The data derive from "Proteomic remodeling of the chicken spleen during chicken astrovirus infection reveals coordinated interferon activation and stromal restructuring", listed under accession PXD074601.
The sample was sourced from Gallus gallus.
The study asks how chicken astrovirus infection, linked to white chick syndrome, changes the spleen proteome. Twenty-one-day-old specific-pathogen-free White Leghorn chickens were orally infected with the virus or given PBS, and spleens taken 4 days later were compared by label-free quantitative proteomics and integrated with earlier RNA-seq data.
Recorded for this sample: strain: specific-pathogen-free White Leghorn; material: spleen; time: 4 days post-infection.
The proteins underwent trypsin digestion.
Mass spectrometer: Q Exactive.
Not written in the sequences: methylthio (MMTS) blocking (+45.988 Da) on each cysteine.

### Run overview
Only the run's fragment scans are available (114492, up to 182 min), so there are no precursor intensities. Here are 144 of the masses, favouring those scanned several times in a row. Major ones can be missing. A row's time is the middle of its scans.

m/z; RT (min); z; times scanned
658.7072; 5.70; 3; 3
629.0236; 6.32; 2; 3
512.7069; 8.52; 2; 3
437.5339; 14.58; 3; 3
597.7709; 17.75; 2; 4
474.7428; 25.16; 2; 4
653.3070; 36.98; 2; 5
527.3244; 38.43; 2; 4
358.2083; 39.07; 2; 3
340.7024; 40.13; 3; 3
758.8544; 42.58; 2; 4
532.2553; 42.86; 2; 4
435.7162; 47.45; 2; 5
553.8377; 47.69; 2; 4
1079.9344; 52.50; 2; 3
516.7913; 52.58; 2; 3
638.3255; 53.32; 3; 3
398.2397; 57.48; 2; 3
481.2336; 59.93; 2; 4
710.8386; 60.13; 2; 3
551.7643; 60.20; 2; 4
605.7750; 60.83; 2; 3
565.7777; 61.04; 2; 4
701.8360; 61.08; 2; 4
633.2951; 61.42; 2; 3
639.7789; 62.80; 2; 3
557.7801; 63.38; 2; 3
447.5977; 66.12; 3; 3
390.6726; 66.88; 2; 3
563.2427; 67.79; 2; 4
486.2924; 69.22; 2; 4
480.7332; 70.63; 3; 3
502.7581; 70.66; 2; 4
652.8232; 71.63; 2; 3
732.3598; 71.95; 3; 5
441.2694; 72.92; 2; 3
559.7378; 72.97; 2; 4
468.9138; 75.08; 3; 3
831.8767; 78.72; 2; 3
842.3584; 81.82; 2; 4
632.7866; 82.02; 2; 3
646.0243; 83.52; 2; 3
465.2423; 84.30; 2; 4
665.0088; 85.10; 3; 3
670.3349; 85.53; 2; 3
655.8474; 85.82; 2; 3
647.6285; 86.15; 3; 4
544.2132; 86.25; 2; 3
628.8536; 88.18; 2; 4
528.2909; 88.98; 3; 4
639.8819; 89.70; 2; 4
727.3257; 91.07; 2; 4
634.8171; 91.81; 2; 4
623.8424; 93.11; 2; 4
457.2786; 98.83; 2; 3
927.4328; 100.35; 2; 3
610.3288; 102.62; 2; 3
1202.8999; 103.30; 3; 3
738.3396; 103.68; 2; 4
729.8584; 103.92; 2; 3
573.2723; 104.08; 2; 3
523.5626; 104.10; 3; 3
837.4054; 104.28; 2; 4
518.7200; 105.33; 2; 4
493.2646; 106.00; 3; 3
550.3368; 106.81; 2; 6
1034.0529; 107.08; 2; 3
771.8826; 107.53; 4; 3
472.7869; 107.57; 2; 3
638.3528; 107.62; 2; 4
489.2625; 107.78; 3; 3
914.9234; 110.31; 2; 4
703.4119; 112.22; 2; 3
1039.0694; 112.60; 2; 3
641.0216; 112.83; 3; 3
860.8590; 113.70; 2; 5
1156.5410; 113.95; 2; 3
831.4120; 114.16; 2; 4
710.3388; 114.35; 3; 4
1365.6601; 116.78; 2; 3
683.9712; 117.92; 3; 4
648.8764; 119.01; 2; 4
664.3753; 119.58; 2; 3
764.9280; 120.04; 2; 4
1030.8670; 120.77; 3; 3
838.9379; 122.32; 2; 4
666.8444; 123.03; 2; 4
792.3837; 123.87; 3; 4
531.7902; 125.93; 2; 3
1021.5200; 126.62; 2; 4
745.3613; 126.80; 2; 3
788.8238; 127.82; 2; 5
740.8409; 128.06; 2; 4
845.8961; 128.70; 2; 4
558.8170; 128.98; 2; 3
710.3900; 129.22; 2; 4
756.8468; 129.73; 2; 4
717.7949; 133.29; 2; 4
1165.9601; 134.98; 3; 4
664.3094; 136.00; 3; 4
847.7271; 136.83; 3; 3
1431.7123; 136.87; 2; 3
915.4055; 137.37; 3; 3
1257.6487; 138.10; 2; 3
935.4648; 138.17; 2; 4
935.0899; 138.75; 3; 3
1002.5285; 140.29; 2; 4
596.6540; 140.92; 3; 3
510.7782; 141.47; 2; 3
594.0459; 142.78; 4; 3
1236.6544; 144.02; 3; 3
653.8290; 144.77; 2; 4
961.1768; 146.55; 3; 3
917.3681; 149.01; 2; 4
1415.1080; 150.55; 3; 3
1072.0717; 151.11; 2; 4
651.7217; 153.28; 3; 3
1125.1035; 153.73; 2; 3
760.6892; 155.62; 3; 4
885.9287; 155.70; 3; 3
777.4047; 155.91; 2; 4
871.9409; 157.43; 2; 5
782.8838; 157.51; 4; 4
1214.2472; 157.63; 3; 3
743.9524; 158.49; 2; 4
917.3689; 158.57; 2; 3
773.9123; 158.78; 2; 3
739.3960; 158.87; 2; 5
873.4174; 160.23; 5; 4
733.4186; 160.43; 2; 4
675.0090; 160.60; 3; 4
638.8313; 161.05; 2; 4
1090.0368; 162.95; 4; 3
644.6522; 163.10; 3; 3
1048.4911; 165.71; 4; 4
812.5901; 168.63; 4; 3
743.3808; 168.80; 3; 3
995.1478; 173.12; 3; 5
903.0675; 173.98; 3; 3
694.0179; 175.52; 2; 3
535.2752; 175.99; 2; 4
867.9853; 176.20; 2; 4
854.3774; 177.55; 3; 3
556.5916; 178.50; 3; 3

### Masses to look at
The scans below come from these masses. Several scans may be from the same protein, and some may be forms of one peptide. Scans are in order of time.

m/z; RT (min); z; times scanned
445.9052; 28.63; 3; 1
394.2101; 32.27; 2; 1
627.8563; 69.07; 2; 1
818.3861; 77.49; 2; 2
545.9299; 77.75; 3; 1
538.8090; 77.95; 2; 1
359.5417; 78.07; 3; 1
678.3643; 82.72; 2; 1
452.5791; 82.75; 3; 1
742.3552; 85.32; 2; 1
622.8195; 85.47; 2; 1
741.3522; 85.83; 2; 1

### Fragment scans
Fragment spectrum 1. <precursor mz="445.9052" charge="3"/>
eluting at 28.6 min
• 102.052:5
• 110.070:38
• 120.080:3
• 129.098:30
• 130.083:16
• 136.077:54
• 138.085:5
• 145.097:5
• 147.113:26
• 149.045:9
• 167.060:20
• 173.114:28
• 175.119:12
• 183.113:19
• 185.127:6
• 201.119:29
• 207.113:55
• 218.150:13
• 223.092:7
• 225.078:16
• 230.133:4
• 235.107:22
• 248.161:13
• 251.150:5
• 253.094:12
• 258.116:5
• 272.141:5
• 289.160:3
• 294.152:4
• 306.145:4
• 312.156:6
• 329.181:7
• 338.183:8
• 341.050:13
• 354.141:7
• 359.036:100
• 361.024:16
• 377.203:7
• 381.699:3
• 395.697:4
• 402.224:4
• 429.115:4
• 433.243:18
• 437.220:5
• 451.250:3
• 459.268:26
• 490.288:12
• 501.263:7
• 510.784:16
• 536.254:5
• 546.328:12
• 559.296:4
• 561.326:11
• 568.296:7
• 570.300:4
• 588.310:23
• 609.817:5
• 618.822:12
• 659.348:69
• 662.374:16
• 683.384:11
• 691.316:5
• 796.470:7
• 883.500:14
Likeliest peptide: VTDHSLHLSQAK
Conf.: 0.99
Annotated peaks: 110.070 [immonium H] | 147.113 [y1+] | 183.113 [b2-H2O+] | 218.150 [y2+] | 329.181 [y3-NH3+] | 338.183 [int HSL] | 354.141 [int TDH] | 395.697 [b7++] | 433.243 [y4+] | 510.784 [y9++] | 546.328 [y5+] | 559.296 [y10-H2O++] | 568.296 [y10++] | 609.817 [y11-H2O++] | 618.822 [y11++] | 683.384 [y6+] | 796.470 [y7+] | 883.500 [y8+]

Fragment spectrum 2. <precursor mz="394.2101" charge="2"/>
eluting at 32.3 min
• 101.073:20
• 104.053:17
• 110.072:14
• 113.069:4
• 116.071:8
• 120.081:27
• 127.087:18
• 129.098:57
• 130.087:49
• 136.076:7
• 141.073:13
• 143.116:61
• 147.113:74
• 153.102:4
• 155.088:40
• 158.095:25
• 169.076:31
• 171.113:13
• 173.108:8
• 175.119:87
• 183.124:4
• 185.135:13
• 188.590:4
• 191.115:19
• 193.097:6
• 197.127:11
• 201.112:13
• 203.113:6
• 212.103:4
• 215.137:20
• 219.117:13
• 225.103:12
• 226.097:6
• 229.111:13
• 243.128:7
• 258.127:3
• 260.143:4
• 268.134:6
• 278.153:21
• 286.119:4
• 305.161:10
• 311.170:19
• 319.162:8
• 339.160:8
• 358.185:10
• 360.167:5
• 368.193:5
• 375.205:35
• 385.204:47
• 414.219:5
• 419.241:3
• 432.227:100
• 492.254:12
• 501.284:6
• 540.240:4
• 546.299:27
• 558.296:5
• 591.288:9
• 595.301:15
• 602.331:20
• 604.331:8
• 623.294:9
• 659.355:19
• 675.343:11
Likeliest peptide: QGGLGPMK
Conf.: 0.99
Annotated peaks: 104.053 [immonium M] | 130.087 [y1-NH3+] | 147.113 [y1+] | 158.095 [a2+] | 260.143 [y2-H2O+] | 278.153 [y2+] | 286.119 [int GPM] | 375.205 [y3+] | 385.204 [parent-H2O++] | 414.219 [y4-H2O+] | 432.227 [y4+] | 492.254 [b6-H2O+] | 602.331 [y6+] | 623.294 [b7-H2O+] | 659.355 [y7+]

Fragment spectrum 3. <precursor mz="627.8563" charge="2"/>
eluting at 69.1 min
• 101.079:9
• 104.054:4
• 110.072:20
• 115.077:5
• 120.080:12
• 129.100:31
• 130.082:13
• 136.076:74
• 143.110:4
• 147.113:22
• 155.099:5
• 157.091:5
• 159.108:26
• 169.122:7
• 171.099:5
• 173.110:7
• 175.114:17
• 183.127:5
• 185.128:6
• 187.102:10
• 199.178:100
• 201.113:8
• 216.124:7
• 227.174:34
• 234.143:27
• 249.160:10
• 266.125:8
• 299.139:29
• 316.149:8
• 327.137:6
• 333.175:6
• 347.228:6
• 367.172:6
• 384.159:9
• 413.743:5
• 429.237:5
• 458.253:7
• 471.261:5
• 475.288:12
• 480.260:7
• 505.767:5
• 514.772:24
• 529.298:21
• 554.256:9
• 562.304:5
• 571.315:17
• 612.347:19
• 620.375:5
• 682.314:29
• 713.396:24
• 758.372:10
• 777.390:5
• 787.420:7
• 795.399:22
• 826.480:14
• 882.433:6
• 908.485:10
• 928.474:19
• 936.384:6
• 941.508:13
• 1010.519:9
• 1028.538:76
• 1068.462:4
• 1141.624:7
Likeliest peptide: LLSDLTHQISK
Conf.: 0.99
Annotated peaks: 110.072 [immonium H] | 147.113 [y1+] | 199.178 [a2+] | 227.174 [b2+] | 234.143 [y2+] | 266.125 [int HQ] | 316.149 [int LSD] | 347.228 [y3+] | 367.172 [int THQ] | 413.743 [y7++] | 429.237 [b4+] | 471.261 [y8++] | 475.288 [y4+] | 480.260 [int LTHQ] | 505.767 [y9-H2O++] | 514.772 [y9++] | 562.304 [y10-H2O++] | 571.315 [y10++] | 612.347 [y5+] | 713.396 [y6+] | 826.480 [y7+] | 908.485 [b8+] | 941.508 [y8+] | 1010.519 [y9-H2O+] | 1028.538 [y9+] | 1141.624 [y10+]

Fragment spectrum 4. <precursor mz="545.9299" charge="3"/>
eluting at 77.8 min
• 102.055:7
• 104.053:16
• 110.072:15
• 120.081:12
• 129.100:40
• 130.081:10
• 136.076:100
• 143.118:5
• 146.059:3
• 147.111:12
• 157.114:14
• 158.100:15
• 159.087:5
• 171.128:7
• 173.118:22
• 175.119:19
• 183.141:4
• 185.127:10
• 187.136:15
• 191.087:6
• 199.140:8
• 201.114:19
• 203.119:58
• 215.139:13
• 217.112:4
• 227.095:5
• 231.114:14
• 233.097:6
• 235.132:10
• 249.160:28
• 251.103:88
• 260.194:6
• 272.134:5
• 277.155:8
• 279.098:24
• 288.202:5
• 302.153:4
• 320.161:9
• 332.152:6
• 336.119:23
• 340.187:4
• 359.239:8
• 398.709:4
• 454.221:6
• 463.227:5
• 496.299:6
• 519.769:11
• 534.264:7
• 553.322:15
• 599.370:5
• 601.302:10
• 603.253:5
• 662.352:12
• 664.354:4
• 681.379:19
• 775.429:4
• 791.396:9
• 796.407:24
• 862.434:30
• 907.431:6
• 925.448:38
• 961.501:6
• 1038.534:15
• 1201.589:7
Likeliest peptide: DYGVYLEDQGHALR
Conf.: 0.99
Annotated peaks: 102.055 [immonium E] | 110.072 [immonium H] | 136.076 [immonium Y] | 175.119 [y1+] | 185.127 [int AL] | 249.160 [int YL-CO] | 251.103 [a2+] | 277.155 [int YL] | 279.098 [b2+] | 288.202 [y2+] | 320.161 [int YGV] | 336.119 [b3+] | 359.239 [y3+] | 398.709 [y7++] | 454.221 [y8-H2O++] | 463.227 [y8++] | 496.299 [y4+] | 519.769 [y9++] | 553.322 [y5+] | 601.302 [y10++] | 664.354 [y6-NH3+] | 681.379 [y6+] | 796.407 [y7+] | 907.431 [y8-H2O+] | 925.448 [y8+] | 1038.534 [y9+] | 1201.589 [y10+]
Another precursor seems to contribute: MVAEAMAELK, 2+, precursor 546.77. Ions: 231.114 [b2+] | 302.153 [b3+] | 662.352 [y6+] | 791.396 [y7+] | 862.434 [y8+] | 961.501 [y9+]

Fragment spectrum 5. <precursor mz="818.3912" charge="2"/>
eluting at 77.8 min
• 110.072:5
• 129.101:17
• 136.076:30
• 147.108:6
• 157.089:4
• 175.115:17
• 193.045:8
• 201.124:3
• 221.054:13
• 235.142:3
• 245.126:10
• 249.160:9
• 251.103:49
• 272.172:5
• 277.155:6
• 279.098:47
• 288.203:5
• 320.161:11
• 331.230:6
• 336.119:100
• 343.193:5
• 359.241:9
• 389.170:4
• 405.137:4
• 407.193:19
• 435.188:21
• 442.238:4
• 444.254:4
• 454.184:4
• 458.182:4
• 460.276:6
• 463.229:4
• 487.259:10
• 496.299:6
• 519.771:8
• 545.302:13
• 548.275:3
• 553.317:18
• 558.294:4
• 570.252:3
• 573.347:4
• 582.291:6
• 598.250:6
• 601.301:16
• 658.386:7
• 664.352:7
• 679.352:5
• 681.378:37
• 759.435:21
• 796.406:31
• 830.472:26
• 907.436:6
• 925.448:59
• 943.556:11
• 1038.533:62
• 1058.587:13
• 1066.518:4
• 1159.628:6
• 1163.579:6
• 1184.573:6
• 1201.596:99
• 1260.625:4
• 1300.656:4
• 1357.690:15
The same neutral mass as scan 4, at another charge and at about the same time. Recurring here: that scan's y6+, y7+, y8+, y8++, y9+, y9++, y10+ and y10++.
Likeliest peptide: DYGVYLEDQGHALR
Conf.: 0.99
Annotated peaks: 110.072 [immonium H] | 136.076 [immonium Y] | 249.160 [int YL-CO] | 251.103 [a2+] | 277.155 [int YL] | 279.098 [b2+] | 288.203 [y2+] | 320.161 [int YGV] | 336.119 [b3+] | 359.241 [y3+] | 407.193 [a4+] | 435.188 [b4+] | 463.229 [y8++] | 496.299 [y4+] | 519.771 [y9++] | 553.317 [y5+] | 570.252 [a5+] | 598.250 [b5+] | 601.301 [y10++] | 664.352 [y6-NH3+] | 679.352 [y12++] | 681.378 [y6+] | 796.406 [y7+] | 907.436 [y8-H2O+] | 925.448 [y8+] | 1038.533 [y9+] | 1184.573 [y10-NH3+] | 1201.596 [y10+] | 1300.656 [y11+] | 1357.690 [y12+]

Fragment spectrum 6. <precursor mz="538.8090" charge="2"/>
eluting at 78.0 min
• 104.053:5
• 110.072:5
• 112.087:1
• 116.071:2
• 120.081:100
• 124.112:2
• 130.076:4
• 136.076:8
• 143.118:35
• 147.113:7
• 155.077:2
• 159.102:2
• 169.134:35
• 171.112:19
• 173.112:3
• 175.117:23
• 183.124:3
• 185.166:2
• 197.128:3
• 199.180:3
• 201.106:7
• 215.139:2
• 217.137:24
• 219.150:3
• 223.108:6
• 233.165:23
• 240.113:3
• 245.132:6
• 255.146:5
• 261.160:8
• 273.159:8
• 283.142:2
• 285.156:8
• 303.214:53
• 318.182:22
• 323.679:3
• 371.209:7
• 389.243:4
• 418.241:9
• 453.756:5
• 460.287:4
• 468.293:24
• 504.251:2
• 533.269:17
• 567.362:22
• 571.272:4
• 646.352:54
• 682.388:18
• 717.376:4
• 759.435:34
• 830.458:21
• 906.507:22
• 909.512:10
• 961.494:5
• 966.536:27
Likeliest peptide: GLFIIDDKR
Conf.: 0.99
Annotated peaks: 112.087 [immonium R-NH3] | 120.081 [immonium F] | 143.118 [a2+] | 171.112 [b2+] | 175.117 [y1+] | 233.165 [int LF-CO] | 261.160 [int LF] | 303.214 [y2+] | 318.182 [b3+] | 323.679 [y5++] | 418.241 [y3+] | 453.756 [y7++] | 533.269 [y4+] | 646.352 [y5+] | 759.435 [y6+] | 906.507 [y7+]

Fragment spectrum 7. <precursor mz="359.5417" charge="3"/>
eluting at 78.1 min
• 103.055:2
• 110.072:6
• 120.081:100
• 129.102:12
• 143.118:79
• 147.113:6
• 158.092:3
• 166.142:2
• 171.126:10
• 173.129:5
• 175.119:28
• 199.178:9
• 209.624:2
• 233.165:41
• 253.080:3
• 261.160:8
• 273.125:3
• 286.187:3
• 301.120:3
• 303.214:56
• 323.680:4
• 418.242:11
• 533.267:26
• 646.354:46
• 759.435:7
The same neutral mass as scan 6, in a different charge state and at about the same time. Recurring here: scan 6's y1+, y2+, y3+, y4+, y5+, y5++ and y6+.
Likeliest peptide: GLFIIDDKR
Conf.: 0.99
Annotated peaks: 120.081 [immonium F] | 143.118 [a2+] | 158.092 [y1-NH3+] | 175.119 [y1+] | 209.624 [y3++] | 233.165 [int LF-CO] | 261.160 [int LF] | 286.187 [y2-NH3+] | 303.214 [y2+] | 323.680 [y5++] | 418.242 [y3+] | 533.267 [y4+] | 646.354 [y5+] | 759.435 [y6+]

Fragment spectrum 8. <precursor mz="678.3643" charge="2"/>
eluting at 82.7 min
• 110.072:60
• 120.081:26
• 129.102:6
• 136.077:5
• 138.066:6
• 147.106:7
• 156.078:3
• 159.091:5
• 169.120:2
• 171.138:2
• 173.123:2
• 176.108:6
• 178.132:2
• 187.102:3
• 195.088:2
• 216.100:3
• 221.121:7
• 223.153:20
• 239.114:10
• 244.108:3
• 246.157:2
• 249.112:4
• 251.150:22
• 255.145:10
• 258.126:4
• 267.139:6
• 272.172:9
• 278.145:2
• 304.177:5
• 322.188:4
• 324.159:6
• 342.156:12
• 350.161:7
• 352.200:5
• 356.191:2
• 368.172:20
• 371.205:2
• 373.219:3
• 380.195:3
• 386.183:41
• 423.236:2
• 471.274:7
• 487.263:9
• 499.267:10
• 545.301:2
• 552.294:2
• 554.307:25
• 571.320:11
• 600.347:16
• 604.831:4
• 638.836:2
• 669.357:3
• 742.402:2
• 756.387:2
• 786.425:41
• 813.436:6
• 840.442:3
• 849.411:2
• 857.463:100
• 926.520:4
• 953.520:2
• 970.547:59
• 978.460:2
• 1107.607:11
Likeliest peptide: FTHLAWINTPR
Conf.: 0.99
Annotated peaks: 110.072 [immonium H] | 120.081 [immonium F] | 159.091 [immonium W] | 216.100 [int NT] | 239.114 [int TH] | 251.150 [int HL] | 255.145 [y2-NH3+] | 258.126 [int AW] | 272.172 [y2+] | 322.188 [int HLA] | 352.200 [int THL] | 356.191 [y3-NH3+] | 368.172 [b3-H2O+] | 371.205 [int LAW] | 373.219 [y3+] | 386.183 [b3+] | 423.236 [int THLA] | 471.274 [a4+] | 487.263 [y4+] | 499.267 [b4+] | 545.301 [y9-H2O++] | 552.294 [b5-H2O+] | 554.307 [y9++] | 600.347 [y5+] | 604.831 [y10++] | 669.357 [parent-H2O++] | 756.387 [b6+] | 786.425 [y6+] | 840.442 [y7-NH3+] | 857.463 [y7+] | 953.520 [y8-NH3+] | 970.547 [y8+] | 1107.607 [y9+]

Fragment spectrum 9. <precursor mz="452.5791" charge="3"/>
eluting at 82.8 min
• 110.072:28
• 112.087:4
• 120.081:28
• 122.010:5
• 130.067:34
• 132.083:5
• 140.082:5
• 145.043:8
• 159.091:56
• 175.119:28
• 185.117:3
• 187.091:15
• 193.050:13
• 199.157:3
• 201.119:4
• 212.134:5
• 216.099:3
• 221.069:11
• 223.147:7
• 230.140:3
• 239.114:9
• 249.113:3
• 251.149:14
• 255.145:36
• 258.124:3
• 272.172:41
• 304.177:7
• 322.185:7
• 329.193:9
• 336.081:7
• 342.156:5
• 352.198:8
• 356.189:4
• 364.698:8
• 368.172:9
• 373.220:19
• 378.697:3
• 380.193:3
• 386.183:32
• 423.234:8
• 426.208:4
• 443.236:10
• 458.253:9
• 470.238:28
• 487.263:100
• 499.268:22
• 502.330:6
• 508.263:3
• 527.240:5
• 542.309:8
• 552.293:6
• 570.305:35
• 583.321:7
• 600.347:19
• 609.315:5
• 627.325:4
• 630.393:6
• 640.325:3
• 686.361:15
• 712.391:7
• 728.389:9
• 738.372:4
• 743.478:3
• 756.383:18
Same neutral mass as scan 8, at another charge and at about the same time. Recurring here: that scan's b3+, b4+, b6+, y2+, y3+, y4+ and y5+.
Likeliest peptide: FTHLAWINTPR
Conf.: 0.99
Annotated peaks: 110.072 [immonium H] | 112.087 [immonium R-NH3] | 120.081 [immonium F] | 159.091 [immonium W] | 175.119 [y1+] | 216.099 [int NT] | 239.114 [int TH] | 251.149 [int HL] | 255.145 [y2-NH3+] | 258.124 [int AW] | 272.172 [y2+] | 352.198 [int THL] | 368.172 [b3-H2O+] | 373.220 [y3+] | 378.697 [b6++] | 386.183 [b3+] | 423.234 [int THLA] | 470.238 [y4-NH3+] | 487.263 [y4+] | 499.268 [b4+] | 542.309 [a5+] | 552.293 [b5-H2O+] | 570.305 [b5+] | 583.321 [y5-NH3+] | 600.347 [y5+] | 728.389 [a6+] | 738.372 [b6-H2O+] | 756.383 [b6+]

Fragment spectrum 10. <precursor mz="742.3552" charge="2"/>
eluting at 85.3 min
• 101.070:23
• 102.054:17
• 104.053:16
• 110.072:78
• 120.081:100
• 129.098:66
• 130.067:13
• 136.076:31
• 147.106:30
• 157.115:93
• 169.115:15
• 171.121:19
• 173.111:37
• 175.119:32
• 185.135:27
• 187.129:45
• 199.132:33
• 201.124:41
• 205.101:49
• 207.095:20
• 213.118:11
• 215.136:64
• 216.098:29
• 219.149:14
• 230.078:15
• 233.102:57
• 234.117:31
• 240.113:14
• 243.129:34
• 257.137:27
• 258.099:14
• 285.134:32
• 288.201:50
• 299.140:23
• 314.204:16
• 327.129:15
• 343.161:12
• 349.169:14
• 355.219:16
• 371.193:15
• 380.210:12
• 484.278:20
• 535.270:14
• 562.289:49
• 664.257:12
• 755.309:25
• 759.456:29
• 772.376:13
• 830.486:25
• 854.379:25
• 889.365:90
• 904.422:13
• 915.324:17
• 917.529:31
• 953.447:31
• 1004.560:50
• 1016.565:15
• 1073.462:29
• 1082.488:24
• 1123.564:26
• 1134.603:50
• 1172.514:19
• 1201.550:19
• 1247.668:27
Likeliest peptide: AINTEVVACSVDSK as its M+2 isotope
Conf.: 0.80
Alternative assignments: something else, probability 0.20
Annotated peaks: 349.169 [y3+] | 535.270 [y5+] | 755.309 [y7+] | 854.379 [y8+] | 953.447 [y9+] | 1082.488 [y10+]

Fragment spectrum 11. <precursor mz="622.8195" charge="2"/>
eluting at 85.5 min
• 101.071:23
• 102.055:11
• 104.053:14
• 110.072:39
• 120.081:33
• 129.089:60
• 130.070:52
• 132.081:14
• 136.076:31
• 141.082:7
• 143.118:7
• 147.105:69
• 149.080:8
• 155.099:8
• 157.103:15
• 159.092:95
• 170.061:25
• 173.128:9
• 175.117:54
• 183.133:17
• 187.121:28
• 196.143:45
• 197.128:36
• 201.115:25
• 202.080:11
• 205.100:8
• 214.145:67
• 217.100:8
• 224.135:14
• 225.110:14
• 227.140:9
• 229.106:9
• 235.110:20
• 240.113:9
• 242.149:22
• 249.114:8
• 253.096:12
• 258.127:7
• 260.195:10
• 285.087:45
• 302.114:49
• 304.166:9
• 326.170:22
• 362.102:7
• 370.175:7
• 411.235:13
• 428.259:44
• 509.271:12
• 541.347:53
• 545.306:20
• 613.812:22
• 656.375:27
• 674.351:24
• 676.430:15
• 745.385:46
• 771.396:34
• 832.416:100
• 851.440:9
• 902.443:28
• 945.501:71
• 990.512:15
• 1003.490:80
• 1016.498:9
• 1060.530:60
Likeliest peptide: QITMN(deam)DLPVGR
Conf.: 0.99
Annotated peaks: 101.071 [a1+] | 104.053 [immonium M] | 175.117 [y1+] | 224.135 [b2-H2O+] | 242.149 [b2+] | 326.170 [b3-NH3+] | 362.102 [int MN(deam)D] | 411.235 [y4-NH3+] | 428.259 [y4+] | 541.347 [y5+] | 613.812 [parent-H2O++] | 656.375 [y6+] | 771.396 [y7+] | 902.443 [y8+] | 1003.490 [y9+]

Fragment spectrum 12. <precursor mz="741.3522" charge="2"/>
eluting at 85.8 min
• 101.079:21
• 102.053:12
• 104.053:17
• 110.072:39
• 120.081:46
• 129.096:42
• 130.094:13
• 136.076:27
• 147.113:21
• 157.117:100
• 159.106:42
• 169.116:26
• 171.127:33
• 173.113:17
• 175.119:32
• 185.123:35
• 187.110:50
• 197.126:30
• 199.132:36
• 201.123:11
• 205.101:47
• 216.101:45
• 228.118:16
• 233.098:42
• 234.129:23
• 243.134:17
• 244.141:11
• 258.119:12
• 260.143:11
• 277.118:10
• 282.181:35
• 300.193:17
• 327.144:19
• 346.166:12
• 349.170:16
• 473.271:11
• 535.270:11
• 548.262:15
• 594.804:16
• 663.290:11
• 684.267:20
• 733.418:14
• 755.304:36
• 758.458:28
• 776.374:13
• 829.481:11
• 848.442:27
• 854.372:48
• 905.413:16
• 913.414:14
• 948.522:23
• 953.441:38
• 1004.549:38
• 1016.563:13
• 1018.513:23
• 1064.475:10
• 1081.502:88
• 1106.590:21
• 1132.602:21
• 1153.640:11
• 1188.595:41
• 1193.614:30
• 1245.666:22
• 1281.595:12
Likeliest peptide: AINTEVVACSVDSK
Conf.: 0.90
Annotated peaks: 147.113 [y1+] | 349.170 [y3+] | 535.270 [y5+] | 684.267 [y6+] | 755.304 [y7+] | 854.372 [y8+] | 953.441 [y9+] | 1064.475 [y10-H2O+]

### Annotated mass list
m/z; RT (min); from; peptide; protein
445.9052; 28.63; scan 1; VTDHSLHLSQAK; PRDX4
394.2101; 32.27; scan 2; QGGLGPMK; PRDX4
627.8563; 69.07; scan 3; LLSDLTHQISK; PRDX4
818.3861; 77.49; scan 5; DYGVYLEDQGHALR; PRDX4
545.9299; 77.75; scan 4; DYGVYLEDQGHALR; PRDX4
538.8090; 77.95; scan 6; GLFIIDDKR; PRDX4
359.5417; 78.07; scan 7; GLFIIDDKR; PRDX4
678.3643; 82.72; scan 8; FTHLAWINTPR; PRDX4
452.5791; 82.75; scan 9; FTHLAWINTPR; PRDX4
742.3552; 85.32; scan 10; AINTEVVACSVDSK as its M+2 isotope (uncertain); PRDX4, if the peptide is right
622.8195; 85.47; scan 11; QITMN(deam)DLPVGR; PRDX4
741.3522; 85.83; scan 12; AINTEVVACSVDSK; PRDX4

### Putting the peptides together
- Scans 1, 2, 3, 4, 5, 6, 7, 8, 9, 11 and 12: 8 peptides of thioredoxin-dependent peroxiredoxin (PRDX4, A0A1D5PLH7). These scans cover residues 63-74, 134-158, 160-167, 170-203 and 207-217 of its 265 residues. Scan 10 may belong here too.